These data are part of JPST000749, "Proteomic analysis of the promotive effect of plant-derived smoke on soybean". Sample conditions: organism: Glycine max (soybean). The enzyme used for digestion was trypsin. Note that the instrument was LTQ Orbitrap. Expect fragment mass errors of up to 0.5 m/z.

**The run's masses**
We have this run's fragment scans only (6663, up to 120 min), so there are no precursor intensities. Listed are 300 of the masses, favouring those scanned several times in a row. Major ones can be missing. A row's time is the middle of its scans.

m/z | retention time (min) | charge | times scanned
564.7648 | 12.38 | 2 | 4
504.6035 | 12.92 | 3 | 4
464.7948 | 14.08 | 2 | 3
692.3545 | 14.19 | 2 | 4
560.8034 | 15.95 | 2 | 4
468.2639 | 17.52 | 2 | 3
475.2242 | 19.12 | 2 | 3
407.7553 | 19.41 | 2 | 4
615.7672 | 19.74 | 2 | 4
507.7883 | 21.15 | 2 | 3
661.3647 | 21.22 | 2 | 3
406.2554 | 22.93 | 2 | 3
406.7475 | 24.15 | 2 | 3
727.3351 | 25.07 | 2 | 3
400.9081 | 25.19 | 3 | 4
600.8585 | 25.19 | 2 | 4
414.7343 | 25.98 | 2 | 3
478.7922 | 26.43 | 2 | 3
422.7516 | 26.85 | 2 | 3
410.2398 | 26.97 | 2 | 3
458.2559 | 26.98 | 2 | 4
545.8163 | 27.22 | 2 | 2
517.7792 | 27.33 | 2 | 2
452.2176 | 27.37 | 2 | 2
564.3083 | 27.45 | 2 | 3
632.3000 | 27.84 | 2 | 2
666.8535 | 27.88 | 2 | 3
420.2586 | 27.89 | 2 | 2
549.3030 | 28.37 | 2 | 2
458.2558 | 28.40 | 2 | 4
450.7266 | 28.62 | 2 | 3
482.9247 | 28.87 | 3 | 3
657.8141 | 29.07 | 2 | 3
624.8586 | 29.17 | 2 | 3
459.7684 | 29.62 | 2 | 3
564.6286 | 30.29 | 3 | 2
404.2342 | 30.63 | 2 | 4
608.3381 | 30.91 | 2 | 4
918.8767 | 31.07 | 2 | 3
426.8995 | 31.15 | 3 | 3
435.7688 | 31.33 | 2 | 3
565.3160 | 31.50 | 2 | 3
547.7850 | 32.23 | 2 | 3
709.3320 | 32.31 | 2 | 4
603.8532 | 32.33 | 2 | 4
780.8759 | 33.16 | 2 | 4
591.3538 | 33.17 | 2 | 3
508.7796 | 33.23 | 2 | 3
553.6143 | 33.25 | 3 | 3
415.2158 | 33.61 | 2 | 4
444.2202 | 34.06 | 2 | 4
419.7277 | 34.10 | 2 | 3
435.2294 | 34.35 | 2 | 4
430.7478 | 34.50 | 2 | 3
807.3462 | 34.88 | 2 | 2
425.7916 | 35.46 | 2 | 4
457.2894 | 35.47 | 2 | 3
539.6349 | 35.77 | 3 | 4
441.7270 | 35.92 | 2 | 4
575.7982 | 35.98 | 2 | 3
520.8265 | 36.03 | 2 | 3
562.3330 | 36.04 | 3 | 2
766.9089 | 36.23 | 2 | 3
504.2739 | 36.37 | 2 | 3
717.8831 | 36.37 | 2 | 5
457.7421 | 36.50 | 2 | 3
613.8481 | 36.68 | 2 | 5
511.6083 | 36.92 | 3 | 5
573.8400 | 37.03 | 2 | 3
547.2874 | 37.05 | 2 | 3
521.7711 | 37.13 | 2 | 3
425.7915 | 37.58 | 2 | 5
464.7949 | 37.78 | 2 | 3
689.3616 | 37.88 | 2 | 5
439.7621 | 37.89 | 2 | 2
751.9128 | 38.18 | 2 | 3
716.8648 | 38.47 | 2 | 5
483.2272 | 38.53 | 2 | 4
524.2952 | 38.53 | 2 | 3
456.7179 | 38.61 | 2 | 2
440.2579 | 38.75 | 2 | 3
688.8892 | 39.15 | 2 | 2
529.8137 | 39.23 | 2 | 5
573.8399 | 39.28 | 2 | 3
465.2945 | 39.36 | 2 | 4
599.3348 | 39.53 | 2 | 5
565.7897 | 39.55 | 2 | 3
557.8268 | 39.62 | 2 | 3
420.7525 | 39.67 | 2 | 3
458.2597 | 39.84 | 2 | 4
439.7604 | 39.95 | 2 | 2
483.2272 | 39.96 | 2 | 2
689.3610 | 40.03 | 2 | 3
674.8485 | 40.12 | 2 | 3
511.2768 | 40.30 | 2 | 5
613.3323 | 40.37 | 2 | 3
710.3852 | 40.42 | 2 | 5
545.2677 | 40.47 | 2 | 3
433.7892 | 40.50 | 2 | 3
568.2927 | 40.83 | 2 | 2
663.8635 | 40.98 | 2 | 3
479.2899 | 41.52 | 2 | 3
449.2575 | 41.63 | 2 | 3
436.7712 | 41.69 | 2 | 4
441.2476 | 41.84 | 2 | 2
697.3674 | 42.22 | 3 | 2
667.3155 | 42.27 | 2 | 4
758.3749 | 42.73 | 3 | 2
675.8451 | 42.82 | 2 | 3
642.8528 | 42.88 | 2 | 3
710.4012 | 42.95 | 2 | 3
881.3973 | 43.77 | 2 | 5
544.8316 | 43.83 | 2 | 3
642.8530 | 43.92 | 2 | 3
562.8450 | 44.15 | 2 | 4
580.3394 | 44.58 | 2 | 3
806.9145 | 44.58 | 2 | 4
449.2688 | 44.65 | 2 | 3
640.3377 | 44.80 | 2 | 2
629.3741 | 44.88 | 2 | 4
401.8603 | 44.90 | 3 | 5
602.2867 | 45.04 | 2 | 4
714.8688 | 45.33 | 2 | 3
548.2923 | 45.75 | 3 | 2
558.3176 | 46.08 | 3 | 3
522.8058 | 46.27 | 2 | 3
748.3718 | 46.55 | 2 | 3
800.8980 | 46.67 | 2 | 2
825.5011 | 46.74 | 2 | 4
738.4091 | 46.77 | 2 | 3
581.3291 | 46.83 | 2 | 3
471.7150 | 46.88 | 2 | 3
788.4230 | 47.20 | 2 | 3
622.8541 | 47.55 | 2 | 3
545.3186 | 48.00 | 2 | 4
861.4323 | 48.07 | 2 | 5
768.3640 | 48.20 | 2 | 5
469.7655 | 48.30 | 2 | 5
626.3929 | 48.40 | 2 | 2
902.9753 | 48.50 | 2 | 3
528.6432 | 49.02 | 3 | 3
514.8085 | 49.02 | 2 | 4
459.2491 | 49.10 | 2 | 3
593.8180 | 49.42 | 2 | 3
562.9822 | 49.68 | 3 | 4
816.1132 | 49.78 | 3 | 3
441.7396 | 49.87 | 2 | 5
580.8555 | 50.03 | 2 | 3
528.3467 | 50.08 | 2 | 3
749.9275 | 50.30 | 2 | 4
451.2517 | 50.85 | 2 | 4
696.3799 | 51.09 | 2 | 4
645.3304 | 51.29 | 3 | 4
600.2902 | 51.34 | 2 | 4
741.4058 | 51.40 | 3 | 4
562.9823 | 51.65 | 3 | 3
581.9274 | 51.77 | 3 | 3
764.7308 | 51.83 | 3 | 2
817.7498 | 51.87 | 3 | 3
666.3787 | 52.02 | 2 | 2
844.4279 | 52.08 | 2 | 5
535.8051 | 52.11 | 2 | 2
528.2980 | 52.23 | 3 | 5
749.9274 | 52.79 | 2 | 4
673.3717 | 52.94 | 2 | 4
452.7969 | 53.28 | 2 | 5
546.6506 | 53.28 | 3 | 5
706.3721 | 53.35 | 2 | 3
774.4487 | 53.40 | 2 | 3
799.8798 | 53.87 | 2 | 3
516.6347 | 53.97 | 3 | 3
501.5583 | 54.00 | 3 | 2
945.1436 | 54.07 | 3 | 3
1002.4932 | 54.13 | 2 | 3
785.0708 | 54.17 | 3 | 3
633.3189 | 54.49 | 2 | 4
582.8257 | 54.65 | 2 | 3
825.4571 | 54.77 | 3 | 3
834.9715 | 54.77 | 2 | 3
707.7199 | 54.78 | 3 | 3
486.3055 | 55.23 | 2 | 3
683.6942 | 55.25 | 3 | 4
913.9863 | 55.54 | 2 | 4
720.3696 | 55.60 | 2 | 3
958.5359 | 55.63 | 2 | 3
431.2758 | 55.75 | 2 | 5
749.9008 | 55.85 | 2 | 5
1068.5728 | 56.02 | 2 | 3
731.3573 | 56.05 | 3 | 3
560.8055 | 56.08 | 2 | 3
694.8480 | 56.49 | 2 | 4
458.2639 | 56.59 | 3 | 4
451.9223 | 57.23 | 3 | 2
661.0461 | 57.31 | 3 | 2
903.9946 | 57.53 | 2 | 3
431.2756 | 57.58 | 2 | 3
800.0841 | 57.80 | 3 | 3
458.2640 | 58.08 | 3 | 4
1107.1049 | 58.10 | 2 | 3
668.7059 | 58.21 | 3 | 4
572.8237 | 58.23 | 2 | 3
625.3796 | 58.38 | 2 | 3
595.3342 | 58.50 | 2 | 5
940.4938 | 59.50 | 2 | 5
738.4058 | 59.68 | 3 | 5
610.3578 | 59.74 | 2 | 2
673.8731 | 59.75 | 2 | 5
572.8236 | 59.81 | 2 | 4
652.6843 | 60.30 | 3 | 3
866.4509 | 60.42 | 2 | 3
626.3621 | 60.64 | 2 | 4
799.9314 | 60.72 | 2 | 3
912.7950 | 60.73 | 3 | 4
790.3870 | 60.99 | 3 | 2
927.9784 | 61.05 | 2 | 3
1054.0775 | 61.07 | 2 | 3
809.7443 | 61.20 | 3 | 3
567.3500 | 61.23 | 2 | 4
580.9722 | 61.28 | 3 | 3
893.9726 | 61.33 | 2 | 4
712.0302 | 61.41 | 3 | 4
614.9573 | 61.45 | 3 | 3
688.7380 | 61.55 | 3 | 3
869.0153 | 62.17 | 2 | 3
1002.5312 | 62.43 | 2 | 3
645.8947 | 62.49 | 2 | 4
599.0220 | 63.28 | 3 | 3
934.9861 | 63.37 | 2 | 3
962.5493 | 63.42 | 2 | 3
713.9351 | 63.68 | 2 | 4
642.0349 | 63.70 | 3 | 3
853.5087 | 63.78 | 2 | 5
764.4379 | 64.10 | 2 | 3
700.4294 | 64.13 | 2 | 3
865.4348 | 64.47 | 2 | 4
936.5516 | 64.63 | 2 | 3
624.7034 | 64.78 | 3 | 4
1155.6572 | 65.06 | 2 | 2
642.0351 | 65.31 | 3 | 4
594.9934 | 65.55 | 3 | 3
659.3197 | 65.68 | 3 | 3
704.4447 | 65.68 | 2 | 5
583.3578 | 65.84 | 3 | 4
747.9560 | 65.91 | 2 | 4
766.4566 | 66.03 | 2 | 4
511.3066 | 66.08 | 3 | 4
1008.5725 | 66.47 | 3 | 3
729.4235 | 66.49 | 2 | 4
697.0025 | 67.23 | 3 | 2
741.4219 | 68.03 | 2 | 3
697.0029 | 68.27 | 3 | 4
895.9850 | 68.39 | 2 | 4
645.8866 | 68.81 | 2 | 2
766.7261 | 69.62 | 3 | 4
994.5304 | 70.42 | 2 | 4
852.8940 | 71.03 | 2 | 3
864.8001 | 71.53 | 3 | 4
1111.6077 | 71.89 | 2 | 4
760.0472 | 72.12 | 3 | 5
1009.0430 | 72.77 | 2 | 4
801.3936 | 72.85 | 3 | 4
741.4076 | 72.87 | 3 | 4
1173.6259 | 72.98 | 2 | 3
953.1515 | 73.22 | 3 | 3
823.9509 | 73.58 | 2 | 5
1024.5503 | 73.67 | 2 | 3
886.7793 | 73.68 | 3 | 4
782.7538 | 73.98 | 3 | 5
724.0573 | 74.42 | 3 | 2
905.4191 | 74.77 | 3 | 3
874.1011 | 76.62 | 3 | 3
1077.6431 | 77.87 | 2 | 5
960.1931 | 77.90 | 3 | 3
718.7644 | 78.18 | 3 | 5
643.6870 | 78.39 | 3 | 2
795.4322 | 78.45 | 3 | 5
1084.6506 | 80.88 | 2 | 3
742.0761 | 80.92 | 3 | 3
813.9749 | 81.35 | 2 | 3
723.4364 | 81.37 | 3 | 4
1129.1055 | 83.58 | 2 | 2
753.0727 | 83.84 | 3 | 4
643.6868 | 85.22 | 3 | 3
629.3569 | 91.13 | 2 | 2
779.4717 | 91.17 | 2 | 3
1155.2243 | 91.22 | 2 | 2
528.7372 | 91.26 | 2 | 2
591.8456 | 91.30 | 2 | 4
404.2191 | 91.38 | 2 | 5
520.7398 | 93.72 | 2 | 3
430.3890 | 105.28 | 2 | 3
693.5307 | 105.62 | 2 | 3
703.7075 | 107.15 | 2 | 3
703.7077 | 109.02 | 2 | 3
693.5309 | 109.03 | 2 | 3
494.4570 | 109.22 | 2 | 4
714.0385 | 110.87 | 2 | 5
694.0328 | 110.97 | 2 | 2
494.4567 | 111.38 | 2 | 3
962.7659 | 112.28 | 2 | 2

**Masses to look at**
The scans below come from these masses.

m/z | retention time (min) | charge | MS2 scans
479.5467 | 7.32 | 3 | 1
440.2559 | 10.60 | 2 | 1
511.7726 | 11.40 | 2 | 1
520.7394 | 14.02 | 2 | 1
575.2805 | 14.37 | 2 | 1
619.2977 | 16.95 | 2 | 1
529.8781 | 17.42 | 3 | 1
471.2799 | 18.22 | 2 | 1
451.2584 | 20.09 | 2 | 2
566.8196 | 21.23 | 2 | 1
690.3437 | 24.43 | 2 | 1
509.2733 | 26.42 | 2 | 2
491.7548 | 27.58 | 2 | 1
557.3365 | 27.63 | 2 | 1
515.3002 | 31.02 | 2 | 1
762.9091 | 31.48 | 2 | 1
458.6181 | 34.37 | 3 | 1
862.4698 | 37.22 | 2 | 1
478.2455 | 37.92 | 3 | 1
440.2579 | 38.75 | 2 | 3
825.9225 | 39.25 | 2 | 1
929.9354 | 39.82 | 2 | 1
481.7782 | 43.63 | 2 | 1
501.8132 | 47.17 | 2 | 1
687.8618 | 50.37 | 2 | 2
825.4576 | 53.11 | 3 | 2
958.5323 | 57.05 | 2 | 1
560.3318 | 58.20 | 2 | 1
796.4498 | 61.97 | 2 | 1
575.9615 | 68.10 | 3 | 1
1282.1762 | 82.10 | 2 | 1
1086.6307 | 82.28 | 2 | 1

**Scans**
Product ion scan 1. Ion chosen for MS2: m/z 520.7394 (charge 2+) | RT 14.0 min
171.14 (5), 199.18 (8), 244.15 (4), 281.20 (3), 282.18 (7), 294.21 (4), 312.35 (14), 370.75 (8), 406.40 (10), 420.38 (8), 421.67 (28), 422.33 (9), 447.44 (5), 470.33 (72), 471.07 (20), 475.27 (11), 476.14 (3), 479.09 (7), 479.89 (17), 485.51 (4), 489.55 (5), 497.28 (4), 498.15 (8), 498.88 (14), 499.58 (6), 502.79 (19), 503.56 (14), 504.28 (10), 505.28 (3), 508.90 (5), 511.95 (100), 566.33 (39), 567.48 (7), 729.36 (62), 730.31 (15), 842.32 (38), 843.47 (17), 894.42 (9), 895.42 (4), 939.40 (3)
Fragment matches: {"prec-H2O++": 511.95, "y8++": 470.33, "y6+": 729.36, "y5+": 566.33, "y7+": 842.32, "y7++": 421.67, "y7+ 13C": 843.47, "y6+ 13C": 730.31, "b3+": 312.35, "b4+": 475.27, "y4+": 406.40, "b8+": 894.42, "b2+": 199.18, "y5+ 13C": 567.48, "a2+": 171.14, "y2-H2O+": 244.15, "b8+ 13C": 895.42, "b3-H2O+": 294.21, "y8+": 939.40, "b4+ 13C": 476.14}
Candidates:
1. TPLYC[Carbamidomethyl]GSDK (0.99)

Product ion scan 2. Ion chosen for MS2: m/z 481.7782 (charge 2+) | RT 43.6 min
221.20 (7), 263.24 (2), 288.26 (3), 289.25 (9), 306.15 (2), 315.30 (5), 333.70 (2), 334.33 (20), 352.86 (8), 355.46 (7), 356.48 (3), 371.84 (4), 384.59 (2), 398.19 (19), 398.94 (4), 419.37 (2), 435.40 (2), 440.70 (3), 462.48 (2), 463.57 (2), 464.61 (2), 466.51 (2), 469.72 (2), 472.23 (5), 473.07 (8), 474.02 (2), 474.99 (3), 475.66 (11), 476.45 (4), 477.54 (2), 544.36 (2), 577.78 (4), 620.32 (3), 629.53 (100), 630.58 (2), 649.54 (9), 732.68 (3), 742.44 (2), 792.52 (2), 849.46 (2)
Fragment matches: {"y5+": 629.53, "b3+": 334.33, "prec-H2O++": 473.07, "b2+": 221.20, "y5++": 315.30, "y6++": 371.84, "y2+": 288.26, "y3+": 419.37, "y5+ 13C": 630.58}
Candidates:
1. YGIPIMIR (0.85)
2. YGLPMILR (0.05)

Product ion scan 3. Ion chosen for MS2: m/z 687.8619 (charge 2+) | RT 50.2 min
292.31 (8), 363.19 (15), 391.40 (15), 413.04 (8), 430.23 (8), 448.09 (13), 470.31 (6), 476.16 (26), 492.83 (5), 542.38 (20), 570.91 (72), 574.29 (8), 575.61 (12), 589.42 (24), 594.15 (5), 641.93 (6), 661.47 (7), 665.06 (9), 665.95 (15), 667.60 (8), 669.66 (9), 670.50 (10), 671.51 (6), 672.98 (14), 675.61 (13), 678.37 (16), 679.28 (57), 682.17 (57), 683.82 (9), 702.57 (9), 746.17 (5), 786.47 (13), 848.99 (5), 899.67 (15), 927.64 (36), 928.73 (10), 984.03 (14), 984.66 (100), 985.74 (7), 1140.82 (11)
Fragment matches: {"y8+": 984.66, "y10++": 570.91, "prec-H2O++": 679.28, "y7+": 927.64, "y3+": 476.16, "y4+": 589.42, "y9++": 542.38, "b4+": 391.40, "a4+": 363.19, "b9+": 899.67, "b5+": 448.09, "b8+": 786.47, "y10+": 1140.82, "y7+ 13C": 928.73, "y5+": 702.57, "b3+": 292.31, "b5-H2O+": 430.23, "y8+ 13C": 985.74, "y8++": 492.83}
Candidates:
1. SFGVGPQLIWDR (0.99)

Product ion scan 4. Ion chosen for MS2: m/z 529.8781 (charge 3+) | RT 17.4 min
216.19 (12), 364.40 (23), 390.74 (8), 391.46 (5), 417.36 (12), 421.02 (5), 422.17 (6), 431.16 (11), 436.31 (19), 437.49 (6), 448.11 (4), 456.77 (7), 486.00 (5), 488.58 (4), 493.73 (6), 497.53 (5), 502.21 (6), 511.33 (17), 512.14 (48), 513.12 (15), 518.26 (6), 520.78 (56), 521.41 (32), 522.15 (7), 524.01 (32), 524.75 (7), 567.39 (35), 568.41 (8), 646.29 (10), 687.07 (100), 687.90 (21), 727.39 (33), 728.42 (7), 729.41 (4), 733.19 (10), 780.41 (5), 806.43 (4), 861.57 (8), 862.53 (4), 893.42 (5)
Fragment matches: {"y10++": 687.07, "y4+": 567.39, "y5+": 727.39, "prec-H2O+++": 524.01, "y5++": 364.40, "y3+": 436.31, "b8++": 511.33, "b2+": 216.19, "b7++": 431.16, "y4+ 13C": 568.41, "b7+": 861.57, "y5+ 13C": 728.42, "y3+ 13C": 437.49, "y6++": 421.02, "b7+ 13C": 862.53}
Candidates:
1. SKPC[Carbamidomethyl]C[Carbamidomethyl]DLC[Carbamidomethyl]MC[Carbamidomethyl]TR (0.85)

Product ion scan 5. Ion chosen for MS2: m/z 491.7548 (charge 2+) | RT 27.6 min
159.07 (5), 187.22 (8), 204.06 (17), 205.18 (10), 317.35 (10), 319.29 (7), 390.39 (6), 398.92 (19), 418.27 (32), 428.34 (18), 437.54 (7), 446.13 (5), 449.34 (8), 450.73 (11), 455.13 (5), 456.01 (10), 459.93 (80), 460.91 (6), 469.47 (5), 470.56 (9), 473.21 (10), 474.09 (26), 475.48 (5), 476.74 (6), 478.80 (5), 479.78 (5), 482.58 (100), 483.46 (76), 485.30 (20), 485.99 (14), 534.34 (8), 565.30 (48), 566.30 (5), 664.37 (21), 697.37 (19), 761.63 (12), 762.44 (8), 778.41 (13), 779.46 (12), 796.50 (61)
Fragment matches: {"prec-H2O++": 482.58, "y5+ or b5+": 565.30, "y4+": 418.27, "y6+": 664.37, "y2+": 204.06, "y7+": 778.41, "y3+": 317.35, "b3+": 319.29}
Candidates:
1. M[Oxidation]GNVFTIGK (0.99)

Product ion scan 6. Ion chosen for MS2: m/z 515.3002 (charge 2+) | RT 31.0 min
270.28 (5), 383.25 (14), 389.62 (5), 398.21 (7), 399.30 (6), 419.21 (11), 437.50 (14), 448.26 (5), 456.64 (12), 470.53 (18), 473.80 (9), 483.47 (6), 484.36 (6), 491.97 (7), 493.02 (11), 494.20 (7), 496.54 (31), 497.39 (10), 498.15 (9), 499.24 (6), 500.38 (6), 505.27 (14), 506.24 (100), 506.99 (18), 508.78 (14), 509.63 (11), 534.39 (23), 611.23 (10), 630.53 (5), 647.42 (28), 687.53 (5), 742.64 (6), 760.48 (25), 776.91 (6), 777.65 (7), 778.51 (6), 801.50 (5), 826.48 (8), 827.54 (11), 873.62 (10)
Fragment matches: {"prec-H2O++": 506.24, "b5+": 496.54, "y6+": 647.42, "y7+": 760.48, "y5+": 534.39, "y8++": 437.50, "b4+": 383.25, "y4+": 419.21, "b6+": 611.23, "y8+": 873.62, "b5+ 13C": 497.39, "b3+": 270.28}
Candidates:
1. GVILLDGTNK (0.99)

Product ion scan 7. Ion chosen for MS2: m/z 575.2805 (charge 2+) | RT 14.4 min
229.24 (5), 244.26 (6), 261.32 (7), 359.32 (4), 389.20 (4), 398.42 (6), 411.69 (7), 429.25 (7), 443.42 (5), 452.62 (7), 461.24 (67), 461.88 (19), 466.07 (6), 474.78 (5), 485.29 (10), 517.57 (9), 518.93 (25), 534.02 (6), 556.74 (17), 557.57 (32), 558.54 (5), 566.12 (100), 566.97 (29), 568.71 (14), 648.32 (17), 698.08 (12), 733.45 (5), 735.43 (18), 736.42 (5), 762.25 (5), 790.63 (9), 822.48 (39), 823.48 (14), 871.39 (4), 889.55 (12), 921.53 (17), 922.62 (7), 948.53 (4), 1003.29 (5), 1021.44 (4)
Fragment matches: {"prec-H2O++": 566.12, "y8++": 461.24, "y7+": 822.48, "y9++": 518.93, "y6+": 735.43, "y5+": 648.32, "y8+": 921.53, "y7+ 13C": 823.48, "b8+": 889.55, "y4+": 485.29, "y2+": 261.32, "y7++": 411.69, "y8+ 13C": 922.62, "y2-NH3+": 244.26, "y3+": 398.42, "b2+": 229.24, "y6+ 13C": 736.42, "b8-H2O+": 871.39, "y6-H2O++": 359.32}
Candidates:
1. IDVSSYSHNK (0.99)

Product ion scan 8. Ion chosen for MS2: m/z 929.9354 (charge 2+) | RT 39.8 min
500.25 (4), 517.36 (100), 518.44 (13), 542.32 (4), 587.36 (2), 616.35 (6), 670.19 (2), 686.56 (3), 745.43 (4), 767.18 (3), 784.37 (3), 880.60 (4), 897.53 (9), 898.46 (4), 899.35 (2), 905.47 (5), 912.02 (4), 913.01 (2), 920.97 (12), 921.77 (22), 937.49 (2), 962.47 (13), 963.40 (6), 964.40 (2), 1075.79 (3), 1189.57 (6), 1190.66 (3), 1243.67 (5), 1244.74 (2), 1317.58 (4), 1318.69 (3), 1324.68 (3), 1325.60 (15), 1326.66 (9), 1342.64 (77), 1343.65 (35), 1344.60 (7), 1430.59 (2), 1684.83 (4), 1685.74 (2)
Fragment matches: {"y4+": 517.36, "b12+": 1342.64, "b12+ 13C": 1343.65, "prec-NH3++": 921.77, "b12-NH3+": 1325.60, "y8+": 962.47, "y4+ 13C": 518.44, "prec-H2O++": 920.97, "b8+": 897.53, "b12-NH3+ 13C": 1326.66, "y8+ 13C": 963.40, "y5+": 616.35, "y10+": 1189.57, "y7+": 905.47, "b11+": 1243.67, "b8-NH3+": 880.60, "y4-NH3+": 500.25, "y6+": 745.43, "b8+ 13C": 898.46, "y11+": 1317.58, "b5+": 542.32, "b15+": 1684.83, "b12-H2O+": 1324.68, "y11+ 13C": 1318.69, "y10+ 13C": 1190.66, "b7+": 784.37, "b11+ 13C": 1244.74, "b9-NH3+": 937.49, "b15+ 13C": 1685.74}
Candidates:
1. PAEMIQNLGC[Carbamidomethyl]EVPMNR (0.99)

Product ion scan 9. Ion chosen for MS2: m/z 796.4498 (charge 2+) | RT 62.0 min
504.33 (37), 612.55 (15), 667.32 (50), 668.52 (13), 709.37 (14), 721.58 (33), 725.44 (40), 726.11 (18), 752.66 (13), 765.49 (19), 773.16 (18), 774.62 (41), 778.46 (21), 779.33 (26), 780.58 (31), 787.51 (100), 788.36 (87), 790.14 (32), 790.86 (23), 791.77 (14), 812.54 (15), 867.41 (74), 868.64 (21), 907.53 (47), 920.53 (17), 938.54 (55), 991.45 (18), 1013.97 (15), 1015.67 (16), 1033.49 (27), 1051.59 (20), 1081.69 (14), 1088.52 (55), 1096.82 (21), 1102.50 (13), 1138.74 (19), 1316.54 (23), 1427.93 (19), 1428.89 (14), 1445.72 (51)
Fragment matches: {"prec-H2O++": 787.51, "y7+": 867.41, "b11+": 1088.52, "y8+": 938.54, "b14+": 1445.72, "y5+": 667.32, "b10-H2O+": 907.53, "b8+": 725.44, "y4+": 504.33, "y6+": 780.58, "y9-H2O+": 1033.49, "b13+": 1316.54, "y9+": 1051.59, "y10+": 1138.74, "y8-H2O+": 920.53, "b9+": 812.54, "y5+ 13C": 668.52}
Candidates:
1. AGIVISLASIYDLEK (0.99)

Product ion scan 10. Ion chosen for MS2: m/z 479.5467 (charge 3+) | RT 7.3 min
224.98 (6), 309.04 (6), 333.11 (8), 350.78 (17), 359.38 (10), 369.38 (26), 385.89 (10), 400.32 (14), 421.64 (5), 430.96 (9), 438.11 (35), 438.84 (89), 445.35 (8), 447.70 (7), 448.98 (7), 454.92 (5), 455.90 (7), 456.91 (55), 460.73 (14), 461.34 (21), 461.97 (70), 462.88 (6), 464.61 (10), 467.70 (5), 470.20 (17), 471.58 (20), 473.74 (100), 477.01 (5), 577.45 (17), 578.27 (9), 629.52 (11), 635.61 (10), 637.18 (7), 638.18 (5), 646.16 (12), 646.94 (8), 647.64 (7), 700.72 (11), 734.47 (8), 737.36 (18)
Fragment matches: {"prec-H2O+++": 473.74, "y6++": 369.38, "y6+": 737.36, "y5+": 577.45, "b8++": 350.78, "y4-NH3+": 400.32, "b13++": 646.16, "b7+": 629.52, "b9++": 430.96, "y5+ 13C": 578.27}
Candidates:
1. SGGKPSDAC[Carbamidomethyl]C[Carbamidomethyl]NGVK (0.65)

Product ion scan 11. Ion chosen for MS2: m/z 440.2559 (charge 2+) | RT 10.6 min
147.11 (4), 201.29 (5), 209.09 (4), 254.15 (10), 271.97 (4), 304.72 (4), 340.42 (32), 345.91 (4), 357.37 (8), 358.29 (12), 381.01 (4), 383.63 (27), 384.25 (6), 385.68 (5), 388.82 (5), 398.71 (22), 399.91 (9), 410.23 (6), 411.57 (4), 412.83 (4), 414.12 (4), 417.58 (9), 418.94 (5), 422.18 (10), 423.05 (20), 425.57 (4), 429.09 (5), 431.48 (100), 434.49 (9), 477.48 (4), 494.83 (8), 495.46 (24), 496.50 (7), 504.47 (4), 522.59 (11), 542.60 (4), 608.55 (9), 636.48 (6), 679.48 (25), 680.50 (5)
Fragment matches: {"prec-H2O++": 431.48, "y6++ or y3-H2O+": 340.42, "y6+": 679.48, "y4+": 495.46, "y3+": 358.29, "b5+": 522.59, "b3-H2O+": 254.15, "y5+": 608.55, "a4+": 357.37, "y4+ 13C": 496.50, "b6+": 636.48, "b2+": 201.29, "y6+ 13C": 680.50, "b5-H2O+": 504.47, "y1+": 147.11}
Candidates:
1. LSAIHNPK (0.99)

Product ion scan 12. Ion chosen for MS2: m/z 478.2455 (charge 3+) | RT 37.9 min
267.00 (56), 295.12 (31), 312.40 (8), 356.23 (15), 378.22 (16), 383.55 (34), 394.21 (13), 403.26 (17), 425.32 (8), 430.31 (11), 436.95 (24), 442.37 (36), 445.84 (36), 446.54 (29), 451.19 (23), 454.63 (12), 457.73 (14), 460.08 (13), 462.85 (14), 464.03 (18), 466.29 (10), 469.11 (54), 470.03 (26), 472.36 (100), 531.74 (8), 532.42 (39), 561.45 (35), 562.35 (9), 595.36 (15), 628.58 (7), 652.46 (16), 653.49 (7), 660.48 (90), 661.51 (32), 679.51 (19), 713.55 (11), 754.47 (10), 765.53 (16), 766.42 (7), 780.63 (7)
Fragment matches: {"prec-H2O+++": 472.36, "y4+": 532.42, "b9-H2O++": 442.37, "b9++": 451.19, "y5+": 679.51, "b8+": 754.47, "y6+": 780.63}
Candidates:
1. PVLGGNDTFPYPR (0.70)

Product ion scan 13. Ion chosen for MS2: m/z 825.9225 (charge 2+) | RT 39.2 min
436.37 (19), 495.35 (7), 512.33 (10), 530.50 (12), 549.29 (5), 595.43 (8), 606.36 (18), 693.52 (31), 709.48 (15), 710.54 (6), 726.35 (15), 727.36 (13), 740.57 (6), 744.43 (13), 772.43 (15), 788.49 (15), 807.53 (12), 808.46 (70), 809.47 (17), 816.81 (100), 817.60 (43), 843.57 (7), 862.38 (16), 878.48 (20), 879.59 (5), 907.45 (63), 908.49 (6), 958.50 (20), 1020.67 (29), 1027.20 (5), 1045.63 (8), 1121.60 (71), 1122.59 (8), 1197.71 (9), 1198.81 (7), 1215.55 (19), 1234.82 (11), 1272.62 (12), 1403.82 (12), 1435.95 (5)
Fragment matches: {"prec-H2O++": 816.81, "y11+": 1121.60, "y8+": 808.46, "y9+": 907.45, "y7+": 693.52, "y10+": 1020.67, "b9+": 958.50, "b12+": 1215.55, "y4+": 436.37, "y6+": 606.36, "y8+ 13C": 809.47, "b7-H2O+": 726.35, "y14-H2O++": 709.48, "b7+": 744.43, "b14+": 1403.82, "b5+": 530.50, "b13+": 1272.62, "y12+": 1234.82, "b5-H2O+": 512.33, "b12-H2O+": 1197.71, "y11+ 13C": 1122.59, "b10+": 1045.63, "b12-H2O+ 13C": 1198.81, "b8+": 843.57, "y9+ 13C": 908.49, "y14+": 1435.95, "y5+": 549.29}
Candidates:
1. TNNSLTIVDSGIGMTK (0.99)

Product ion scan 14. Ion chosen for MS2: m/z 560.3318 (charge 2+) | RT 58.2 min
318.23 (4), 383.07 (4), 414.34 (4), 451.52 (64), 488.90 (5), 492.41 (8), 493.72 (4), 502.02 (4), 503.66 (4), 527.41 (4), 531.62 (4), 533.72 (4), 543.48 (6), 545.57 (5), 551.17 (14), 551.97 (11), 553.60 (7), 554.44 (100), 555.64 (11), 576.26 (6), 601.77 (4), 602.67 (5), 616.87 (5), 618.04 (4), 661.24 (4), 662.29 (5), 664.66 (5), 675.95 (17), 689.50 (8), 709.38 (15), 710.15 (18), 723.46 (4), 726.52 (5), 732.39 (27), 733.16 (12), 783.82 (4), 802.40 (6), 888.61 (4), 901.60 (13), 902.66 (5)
Fragment matches: {"y8++": 451.52, "prec-H2O++": 551.17, "y8+": 901.60, "b6+": 689.50, "b5+": 576.26, "b7+": 802.40, "y8+ 13C": 902.66, "y5-NH3+": 527.41, "y3+": 318.23}
Candidates:
1. AFPFILLGNK (0.40)

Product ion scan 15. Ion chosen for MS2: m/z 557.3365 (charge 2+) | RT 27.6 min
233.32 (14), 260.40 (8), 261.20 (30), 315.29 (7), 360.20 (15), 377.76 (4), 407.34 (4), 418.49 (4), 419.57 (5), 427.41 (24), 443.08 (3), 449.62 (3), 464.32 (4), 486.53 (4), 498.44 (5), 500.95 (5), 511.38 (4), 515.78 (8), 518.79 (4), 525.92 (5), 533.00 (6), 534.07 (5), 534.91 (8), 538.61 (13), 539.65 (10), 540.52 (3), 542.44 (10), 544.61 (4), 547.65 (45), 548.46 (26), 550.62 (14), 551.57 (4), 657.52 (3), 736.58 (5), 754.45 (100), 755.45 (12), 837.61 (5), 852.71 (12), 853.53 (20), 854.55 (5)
Fragment matches: {"y7+": 754.45, "b2+": 261.20, "y8++": 427.41, "y8+": 853.53, "b3+": 360.20, "a2+": 233.32, "y7+ 13C": 755.45, "y5+": 542.44, "b8-NH3+": 837.61, "y9++": 500.95, "b8+": 854.55, "y7++": 377.76, "y6+": 657.52}
Candidates:
1. IFVPDGKPLK (0.99)

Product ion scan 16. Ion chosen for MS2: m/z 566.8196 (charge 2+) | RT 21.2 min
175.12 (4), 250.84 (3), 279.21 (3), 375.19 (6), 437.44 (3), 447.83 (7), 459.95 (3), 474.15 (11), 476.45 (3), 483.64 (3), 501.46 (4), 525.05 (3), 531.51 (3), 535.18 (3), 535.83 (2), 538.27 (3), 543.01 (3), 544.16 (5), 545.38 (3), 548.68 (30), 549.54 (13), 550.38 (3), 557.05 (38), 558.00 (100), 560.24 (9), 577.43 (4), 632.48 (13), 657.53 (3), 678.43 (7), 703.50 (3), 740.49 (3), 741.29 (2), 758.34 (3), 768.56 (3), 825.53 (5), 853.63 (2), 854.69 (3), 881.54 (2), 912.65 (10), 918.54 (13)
Fragment matches: {"prec-H2O++": 558.00, "y6+": 632.48, "y9+": 918.54, "y4+": 474.15, "a6+": 560.24, "y3+": 375.19, "b5+": 501.46, "y1+": 175.12, "b8+": 758.34, "y9++": 459.95, "y7+": 703.50, "b8-H2O+": 740.49}
Candidates:
1. TLNTASAVTVR (0.99)

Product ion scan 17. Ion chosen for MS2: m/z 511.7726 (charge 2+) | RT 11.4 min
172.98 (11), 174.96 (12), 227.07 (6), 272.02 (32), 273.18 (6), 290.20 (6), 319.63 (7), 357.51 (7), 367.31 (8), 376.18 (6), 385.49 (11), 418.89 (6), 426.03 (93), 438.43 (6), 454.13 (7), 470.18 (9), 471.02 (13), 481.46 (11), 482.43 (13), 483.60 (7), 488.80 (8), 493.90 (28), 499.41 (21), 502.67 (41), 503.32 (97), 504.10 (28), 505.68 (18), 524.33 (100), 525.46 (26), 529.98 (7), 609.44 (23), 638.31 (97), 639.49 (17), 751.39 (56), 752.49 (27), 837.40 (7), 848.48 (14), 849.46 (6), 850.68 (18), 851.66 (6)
Fragment matches: {"y4+": 524.33, "y5+": 638.31, "y7++": 426.03, "y6+": 751.39, "prec-H2O++": 502.67, "b3+": 272.02, "y6+ 13C": 752.49, "y4+ 13C": 525.46, "b5+": 499.41, "y7+": 850.68, "y5+ 13C": 639.49, "b8+": 848.48, "b5-NH3+": 482.43, "y1+": 174.96, "b4+": 385.49, "b5-H2O+": 481.46, "b2+": 172.98, "y5++": 319.63, "y2+": 290.20, "b8+ 13C": 849.46, "y7+ 13C": 851.66, "y6++": 376.18}
Candidates:
1. TAVLNPHDR (0.99)

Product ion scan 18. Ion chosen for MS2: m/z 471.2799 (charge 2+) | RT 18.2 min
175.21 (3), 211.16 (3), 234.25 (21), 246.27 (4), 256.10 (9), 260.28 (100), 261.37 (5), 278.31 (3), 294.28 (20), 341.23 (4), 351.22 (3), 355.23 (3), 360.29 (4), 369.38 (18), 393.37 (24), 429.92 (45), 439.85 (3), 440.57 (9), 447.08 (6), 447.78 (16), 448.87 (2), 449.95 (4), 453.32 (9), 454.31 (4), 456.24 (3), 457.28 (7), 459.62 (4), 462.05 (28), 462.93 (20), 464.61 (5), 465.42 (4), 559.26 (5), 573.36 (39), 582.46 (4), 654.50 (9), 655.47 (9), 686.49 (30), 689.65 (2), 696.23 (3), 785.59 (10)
Fragment matches: {"y5+": 573.36, "y6+": 686.49, "y7++": 393.37, "b4+": 369.38, "y7+": 785.59, "b3+": 256.10, "y4-NH3+": 457.28, "y2+": 246.27, "b6+": 582.46, "y3+": 360.29, "y1+": 175.21, "b4-H2O+": 351.22}
Candidates:
1. GVVIVNNAR (0.99)

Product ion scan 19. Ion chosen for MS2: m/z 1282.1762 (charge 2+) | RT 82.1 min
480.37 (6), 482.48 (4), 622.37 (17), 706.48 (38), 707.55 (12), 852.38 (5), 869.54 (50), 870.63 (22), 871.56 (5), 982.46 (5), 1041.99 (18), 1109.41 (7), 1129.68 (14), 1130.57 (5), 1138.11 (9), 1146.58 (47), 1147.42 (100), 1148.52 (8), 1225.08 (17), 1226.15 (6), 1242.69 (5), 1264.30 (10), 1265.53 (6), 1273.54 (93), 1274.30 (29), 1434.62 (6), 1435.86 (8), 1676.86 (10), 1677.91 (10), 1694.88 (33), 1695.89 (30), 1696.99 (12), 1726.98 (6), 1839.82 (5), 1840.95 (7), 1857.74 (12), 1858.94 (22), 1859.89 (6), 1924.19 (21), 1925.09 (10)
Fragment matches: {"prec-H2O++": 1273.54, "y7+": 869.54, "y20++": 1146.58, "y6+": 706.48, "b16+": 1694.88, "b16+ 13C": 1695.89, "y7+ 13C": 870.63, "y16+": 1924.19, "y18++": 1041.99, "b7-H2O+": 622.37, "y22++": 1225.08, "y9+": 1129.68, "y6+ 13C": 707.55, "y16+ 13C": 1925.09, "b16-H2O+ 13C": 1677.91, "b16-H2O+": 1676.86, "b17-NH3+": 1840.95, "y4+": 480.37, "b14+": 1434.62, "y7-NH3+": 852.38, "y9+ 13C": 1130.57, "b17-H2O+": 1839.82, "y10+": 1242.69, "y8+": 982.46, "b5+": 482.48}
Candidates:
1. N[Deamidated]GVPIGTPTPLSWLFIYPEGIYK (0.45)

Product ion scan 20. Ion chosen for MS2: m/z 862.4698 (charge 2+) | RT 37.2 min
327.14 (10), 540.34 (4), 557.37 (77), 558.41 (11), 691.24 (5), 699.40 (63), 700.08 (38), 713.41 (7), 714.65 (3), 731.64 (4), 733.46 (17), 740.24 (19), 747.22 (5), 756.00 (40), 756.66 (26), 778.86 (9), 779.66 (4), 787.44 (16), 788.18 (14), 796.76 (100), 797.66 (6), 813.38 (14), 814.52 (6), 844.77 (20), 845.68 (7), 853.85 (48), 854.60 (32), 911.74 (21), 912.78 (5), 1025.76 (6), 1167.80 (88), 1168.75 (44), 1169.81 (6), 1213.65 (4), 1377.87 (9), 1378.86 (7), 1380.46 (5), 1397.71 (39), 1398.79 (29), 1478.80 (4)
Fragment matches: {"b15++ or y15-H2O++": 796.76, "b11+": 1167.80, "y5+": 557.37, "b7+": 699.40, "prec-H2O++": 853.85, "b11+ 13C": 1168.75, "y14++": 756.00, "y13+": 1397.71, "y13+ 13C": 1398.79, "y8+": 911.74, "b14++": 740.24, "b15-H2O++": 787.44, "b8+": 813.38, "y5+ 13C": 558.41, "b3+": 327.14, "b13+": 1377.87, "y6+": 713.41, "b13+ 13C": 1378.86, "y9+": 1025.76, "y8+ 13C": 912.78, "b14+": 1478.80, "y11+": 1213.65, "y5-NH3+": 540.34}
Candidates:
1. NVLPSSTNPTRPLTLN (0.99)

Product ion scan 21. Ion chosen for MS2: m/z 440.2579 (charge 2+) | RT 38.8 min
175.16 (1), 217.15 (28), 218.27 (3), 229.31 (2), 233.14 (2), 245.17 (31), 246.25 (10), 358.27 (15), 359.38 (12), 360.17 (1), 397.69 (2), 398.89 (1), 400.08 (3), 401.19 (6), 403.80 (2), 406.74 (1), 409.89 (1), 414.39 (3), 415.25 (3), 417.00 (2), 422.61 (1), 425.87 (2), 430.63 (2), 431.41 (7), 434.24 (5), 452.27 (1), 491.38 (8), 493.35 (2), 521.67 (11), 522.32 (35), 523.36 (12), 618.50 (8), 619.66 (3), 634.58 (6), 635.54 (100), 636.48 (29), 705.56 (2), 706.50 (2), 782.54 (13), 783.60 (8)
Fragment matches: {"y5+": 635.54, "y4+": 522.32, "b2+": 245.17, "y5+ 13C": 636.48, "a2+": 217.15, "b3+": 358.27, "y6+": 782.54, "y4+ 13C": 523.36, "b4+": 521.67, "y6+ 13C": 783.60, "y5-NH3+": 618.50, "prec-H2O++": 431.41, "b5+": 634.58, "y5-NH3+ 13C": 619.66, "b6+": 705.56}
Candidates:
1. PFLYLAR (0.90)

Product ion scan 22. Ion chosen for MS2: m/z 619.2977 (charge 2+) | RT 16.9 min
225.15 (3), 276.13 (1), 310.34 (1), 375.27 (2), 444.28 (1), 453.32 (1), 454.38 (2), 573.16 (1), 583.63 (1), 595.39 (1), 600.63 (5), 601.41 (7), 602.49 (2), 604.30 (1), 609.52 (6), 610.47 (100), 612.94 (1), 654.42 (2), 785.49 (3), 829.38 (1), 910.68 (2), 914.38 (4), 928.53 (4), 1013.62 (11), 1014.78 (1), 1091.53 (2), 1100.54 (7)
Fragment matches: {"prec-H2O++": 610.47, "y9+": 1013.62, "y10+": 1100.54, "y8+": 914.38, "b9+": 928.53, "b2+": 225.15, "y7+": 785.49, "b10+": 1091.53, "b8+": 829.38, "b4+": 453.32, "y9+ 13C": 1014.78}
Candidates:
1. HSVEMSSAVYK (0.99)

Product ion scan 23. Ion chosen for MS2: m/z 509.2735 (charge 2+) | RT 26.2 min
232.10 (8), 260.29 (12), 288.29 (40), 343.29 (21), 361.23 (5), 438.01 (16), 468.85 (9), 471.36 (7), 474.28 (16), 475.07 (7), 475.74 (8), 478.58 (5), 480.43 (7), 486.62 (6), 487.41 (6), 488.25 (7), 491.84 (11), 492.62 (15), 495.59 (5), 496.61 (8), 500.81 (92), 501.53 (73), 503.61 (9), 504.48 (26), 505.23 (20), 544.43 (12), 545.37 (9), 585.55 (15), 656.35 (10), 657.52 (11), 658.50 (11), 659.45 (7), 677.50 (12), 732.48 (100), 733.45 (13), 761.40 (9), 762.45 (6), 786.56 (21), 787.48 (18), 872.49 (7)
Fragment matches: {"b3-H2O+": 343.29, "y7+": 786.56, "b4+": 474.28, "y5+": 544.43, "y6+": 657.52, "b2+": 232.10, "y4+": 487.41, "b3+": 361.23}
Candidates:
1. AC[Carbamidomethyl]ELGLQVK (0.98)

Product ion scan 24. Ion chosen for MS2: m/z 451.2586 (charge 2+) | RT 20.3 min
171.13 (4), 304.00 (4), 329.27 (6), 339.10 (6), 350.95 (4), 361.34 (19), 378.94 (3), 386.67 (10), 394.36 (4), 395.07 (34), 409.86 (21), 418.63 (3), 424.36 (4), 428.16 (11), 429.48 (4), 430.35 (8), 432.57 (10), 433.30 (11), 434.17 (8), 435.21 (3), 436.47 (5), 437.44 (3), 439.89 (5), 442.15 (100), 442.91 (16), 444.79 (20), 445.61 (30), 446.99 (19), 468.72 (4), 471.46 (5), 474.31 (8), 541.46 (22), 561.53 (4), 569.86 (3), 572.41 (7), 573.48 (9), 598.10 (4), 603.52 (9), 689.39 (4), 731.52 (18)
Fragment matches: {"prec-H2O++": 442.15, "b6+": 541.46, "y3+": 361.34, "y7+": 731.52, "y5+": 573.48, "y4+": 474.31, "b4+": 329.27, "b2+": 171.13}
Candidates:
1. AVSAVLGER (0.98)

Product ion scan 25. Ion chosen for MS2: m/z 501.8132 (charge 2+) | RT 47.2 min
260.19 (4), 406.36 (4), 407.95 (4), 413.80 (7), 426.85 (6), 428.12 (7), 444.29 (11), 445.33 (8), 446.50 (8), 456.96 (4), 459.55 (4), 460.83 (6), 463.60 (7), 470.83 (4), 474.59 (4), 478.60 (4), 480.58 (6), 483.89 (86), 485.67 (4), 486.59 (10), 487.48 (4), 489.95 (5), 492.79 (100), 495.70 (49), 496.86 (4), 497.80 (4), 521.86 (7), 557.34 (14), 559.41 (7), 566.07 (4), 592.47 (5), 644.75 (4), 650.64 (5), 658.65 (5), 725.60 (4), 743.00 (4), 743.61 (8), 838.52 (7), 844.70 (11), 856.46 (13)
Fragment matches: {"prec-H2O++": 492.79, "y5+": 557.34, "b9+": 856.46, "y8+": 844.70, "y4+": 444.29, "b5+": 446.50, "b8+": 743.61, "b9-H2O+": 838.52, "b6+": 559.41, "b8-H2O+": 725.60, "y2+": 260.19}
Candidates:
1. GTSSILALIK (0.99)

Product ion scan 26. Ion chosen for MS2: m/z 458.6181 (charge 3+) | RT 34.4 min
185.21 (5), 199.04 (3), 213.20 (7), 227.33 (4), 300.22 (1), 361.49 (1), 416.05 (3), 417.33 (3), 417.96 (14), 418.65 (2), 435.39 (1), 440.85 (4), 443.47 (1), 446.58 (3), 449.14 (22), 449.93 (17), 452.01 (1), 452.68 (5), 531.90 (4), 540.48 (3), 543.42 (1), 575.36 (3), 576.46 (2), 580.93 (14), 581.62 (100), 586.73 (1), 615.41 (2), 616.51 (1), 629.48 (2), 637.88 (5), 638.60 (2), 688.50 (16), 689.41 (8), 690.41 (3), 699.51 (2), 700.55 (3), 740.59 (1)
Fragment matches: {"y10++": 581.62, "y7++": 417.96, "b2+": 213.20, "y11++": 637.88, "a2+": 185.21, "y9++": 531.90, "y4+": 446.58, "b5+": 540.48}
Candidates:
1. VIVIDYKPTVVK (0.99)

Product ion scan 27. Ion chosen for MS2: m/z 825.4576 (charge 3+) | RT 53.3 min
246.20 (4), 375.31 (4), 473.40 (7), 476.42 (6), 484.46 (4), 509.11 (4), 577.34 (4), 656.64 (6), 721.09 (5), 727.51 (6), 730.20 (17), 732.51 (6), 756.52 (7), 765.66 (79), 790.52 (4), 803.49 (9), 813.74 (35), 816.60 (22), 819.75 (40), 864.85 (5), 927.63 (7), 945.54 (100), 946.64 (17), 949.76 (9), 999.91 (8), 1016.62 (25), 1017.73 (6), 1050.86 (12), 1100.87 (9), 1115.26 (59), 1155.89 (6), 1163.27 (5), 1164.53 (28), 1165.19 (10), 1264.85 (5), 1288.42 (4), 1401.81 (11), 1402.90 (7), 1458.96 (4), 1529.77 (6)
Fragment matches: {"y9+": 945.54, "b15++": 765.66, "b22++": 1115.26, "prec-H2O+++": 819.75, "b16++": 813.74, "b23++": 1164.53, "y10+": 1016.62, "y9+ 13C": 946.64, "b14++": 730.20, "b21++": 1050.86, "b19++": 949.76, "b15-H2O++": 756.52, "y9-H2O+": 927.63, "y9++": 473.40, "b7+": 727.51, "b13++": 656.64, "b15+": 1529.77, "b23-H2O++": 1155.89, "y4+": 476.42, "y10+ 13C": 1017.73, "y12+": 1264.85, "b17++": 864.85, "b14-H2O++": 721.09, "y3+": 375.31, "y10++": 509.11, "y2+": 246.20, "y5+": 577.34, "b14+": 1458.96}
Candidates:
1. VETGVLKPGMVVTFAPTGLTTEVK (0.80)
2. VETGVVKPGMLVTFAPTGLTTEVK (0.10)

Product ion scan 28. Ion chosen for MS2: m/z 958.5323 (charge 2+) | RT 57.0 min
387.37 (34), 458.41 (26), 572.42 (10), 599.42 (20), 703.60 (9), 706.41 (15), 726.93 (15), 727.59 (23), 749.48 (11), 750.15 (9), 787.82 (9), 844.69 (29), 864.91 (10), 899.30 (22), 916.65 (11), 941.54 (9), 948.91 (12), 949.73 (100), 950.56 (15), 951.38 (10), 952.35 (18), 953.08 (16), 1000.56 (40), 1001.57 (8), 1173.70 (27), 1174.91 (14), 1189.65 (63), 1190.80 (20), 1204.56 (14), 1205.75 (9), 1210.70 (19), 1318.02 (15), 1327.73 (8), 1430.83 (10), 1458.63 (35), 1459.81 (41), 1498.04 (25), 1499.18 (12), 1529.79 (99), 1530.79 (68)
Fragment matches: {"prec-H2O++": 949.73, "y15+": 1529.79, "y15+ 13C": 1530.79, "y12+": 1189.65, "b14+": 1458.63, "y4+ or b4+": 387.37, "y17++": 844.69, "y5+": 458.41, "b7+": 727.59, "y12+ 13C": 1190.80, "b6+": 599.42, "b12+": 1210.70, "y13+": 1318.02, "y7+": 706.41, "y14+": 1430.83}
Candidates:
1. VETGVLKPGMVVTFAPTGL (0.75)
2. VETGVIKPGMVVTFAPTGL (0.20)

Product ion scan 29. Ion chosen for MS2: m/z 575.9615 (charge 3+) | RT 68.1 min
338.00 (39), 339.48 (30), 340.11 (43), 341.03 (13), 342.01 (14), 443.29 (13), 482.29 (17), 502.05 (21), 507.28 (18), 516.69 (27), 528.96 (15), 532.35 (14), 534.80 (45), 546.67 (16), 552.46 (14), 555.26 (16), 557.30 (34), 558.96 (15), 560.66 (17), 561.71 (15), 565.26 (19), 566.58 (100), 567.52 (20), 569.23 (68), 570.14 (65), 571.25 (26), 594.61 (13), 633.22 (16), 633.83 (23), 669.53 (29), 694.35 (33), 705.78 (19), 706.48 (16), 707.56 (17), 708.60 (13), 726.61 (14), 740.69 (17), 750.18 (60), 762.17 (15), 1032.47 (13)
Fragment matches: {"y14++": 750.18, "y6+": 694.35, "b13++": 669.53, "b10++": 516.69, "b12++": 633.83, "y4-NH3+": 443.29, "b10+": 1032.47}
Candidates:
1. NLFDASVDAVYAALEK (0.60)

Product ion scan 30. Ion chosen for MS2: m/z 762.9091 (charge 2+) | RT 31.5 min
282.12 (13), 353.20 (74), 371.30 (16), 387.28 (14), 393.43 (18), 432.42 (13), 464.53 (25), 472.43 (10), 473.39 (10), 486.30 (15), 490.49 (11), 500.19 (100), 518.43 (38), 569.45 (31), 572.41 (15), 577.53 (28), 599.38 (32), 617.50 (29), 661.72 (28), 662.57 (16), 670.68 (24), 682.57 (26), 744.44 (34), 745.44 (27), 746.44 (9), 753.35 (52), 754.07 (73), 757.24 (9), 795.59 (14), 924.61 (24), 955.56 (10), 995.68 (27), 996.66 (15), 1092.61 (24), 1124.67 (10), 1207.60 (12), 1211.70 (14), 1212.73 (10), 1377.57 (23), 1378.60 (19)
Fragment matches: {"prec-H2O++": 753.35, "y5+": 569.45, "y9+": 995.68, "y6+": 682.57, "y8+": 924.61, "y12++": 670.68, "b10+": 1092.61, "y9+ 13C": 996.66, "a6+": 572.41, "y11+": 1211.70, "y7+": 795.59, "y4+": 432.42, "b11+": 1207.60, "y10+": 1124.67, "b9+": 955.56, "y11+ 13C": 1212.73}
Candidates:
1. LAQSEAEILHDAVK selected as M+1 (0.99)

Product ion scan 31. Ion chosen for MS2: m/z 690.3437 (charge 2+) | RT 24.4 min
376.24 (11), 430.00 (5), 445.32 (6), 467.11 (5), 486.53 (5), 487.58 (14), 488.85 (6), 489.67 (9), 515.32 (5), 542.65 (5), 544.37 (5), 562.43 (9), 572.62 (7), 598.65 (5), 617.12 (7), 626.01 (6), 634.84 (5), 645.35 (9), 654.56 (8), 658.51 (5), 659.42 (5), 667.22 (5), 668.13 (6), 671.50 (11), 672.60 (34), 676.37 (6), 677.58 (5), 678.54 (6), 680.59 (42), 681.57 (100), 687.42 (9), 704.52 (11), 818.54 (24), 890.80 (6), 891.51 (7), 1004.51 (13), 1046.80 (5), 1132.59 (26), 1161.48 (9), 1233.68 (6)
Fragment matches: {"prec-H2O++": 681.57, "b10+": 1132.59, "y7+": 818.54, "b9+": 1004.51, "y3+": 376.24, "y6+": 704.52, "b5+": 562.43, "y10+": 1161.48, "y6-NH3+": 687.42, "b8+": 891.51, "b11+": 1233.68, "b6+": 676.37, "b4-H2O+": 445.32, "b6-H2O+": 658.51, "b5-H2O+": 544.37}
Candidates:
1. AFDEVNSQLQTK (0.99)

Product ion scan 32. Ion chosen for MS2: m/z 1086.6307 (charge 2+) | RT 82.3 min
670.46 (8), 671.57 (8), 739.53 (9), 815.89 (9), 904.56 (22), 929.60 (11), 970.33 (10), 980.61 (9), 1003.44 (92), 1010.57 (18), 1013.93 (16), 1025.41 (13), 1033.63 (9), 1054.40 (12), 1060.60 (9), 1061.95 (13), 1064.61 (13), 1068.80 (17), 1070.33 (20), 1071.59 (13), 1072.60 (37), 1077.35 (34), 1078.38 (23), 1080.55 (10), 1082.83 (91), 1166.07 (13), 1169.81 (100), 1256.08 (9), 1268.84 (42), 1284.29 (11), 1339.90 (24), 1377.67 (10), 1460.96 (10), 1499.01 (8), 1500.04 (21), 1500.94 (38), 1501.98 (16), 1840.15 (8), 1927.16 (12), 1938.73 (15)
Fragment matches: {"y11+": 1169.81, "b10+": 1003.44, "y10+": 1082.83, "y12+": 1268.84, "b11-H2O+": 1072.60, "prec-H2O++": 1077.35, "y13+": 1339.90, "b9+": 904.56, "b18+": 1840.15, "b15+": 1499.01, "b7+": 670.46}
Candidates:
1. DALLSLGYAVSPVVLDLLVSK (0.65)
2. DALLSLGFSVSPVVLDLLVSK (0.25)

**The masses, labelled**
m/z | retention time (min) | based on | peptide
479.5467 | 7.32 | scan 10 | SGGKPSDAC[Carbamidomethyl]C[Carbamidomethyl]NGVK (uncertain)
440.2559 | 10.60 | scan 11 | LSAIHNPK
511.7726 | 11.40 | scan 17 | TAVLNPHDR
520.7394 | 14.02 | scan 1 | TPLYC[Carbamidomethyl]GSDK
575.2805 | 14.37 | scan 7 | IDVSSYSHNK
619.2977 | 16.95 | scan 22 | HSVEMSSAVYK
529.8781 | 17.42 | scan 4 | SKPC[Carbamidomethyl]C[Carbamidomethyl]DLC[Carbamidomethyl]MC[Carbamidomethyl]TR
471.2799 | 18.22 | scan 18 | GVVIVNNAR
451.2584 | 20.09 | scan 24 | AVSAVLGER
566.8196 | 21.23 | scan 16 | TLNTASAVTVR
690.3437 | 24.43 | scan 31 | AFDEVNSQLQTK
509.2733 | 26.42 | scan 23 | AC[Carbamidomethyl]ELGLQVK
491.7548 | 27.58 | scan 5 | M[Oxidation]GNVFTIGK
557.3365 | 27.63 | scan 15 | IFVPDGKPLK
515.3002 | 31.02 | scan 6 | GVILLDGTNK
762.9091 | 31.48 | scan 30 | LAQSEAEILHDAVK selected as M+1
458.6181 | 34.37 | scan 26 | VIVIDYKPTVVK
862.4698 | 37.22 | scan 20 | NVLPSSTNPTRPLTLN
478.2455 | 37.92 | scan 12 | PVLGGNDTFPYPR (uncertain)
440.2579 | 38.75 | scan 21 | PFLYLAR
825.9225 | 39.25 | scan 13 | TNNSLTIVDSGIGMTK
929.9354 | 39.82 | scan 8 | PAEMIQNLGC[Carbamidomethyl]EVPMNR
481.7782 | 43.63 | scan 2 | YGIPIMIR
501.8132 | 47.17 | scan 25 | GTSSILALIK
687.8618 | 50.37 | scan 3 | SFGVGPQLIWDR
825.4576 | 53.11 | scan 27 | VETGVLKPGMVVTFAPTGLTTEVK (uncertain)
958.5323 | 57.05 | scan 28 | VETGVLKPGMVVTFAPTGL (I or L uncertain)
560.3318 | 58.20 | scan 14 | AFPFILLGNK (only a guess)
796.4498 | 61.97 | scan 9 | AGIVISLASIYDLEK
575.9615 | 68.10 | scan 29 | NLFDASVDAVYAALEK (uncertain)
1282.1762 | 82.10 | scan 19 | N[Deamidated]GVPIGTPTPLSWLFIYPEGIYK (only a guess)
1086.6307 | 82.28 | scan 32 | DALLSLGYAVSPVVLDLLVSK (uncertain)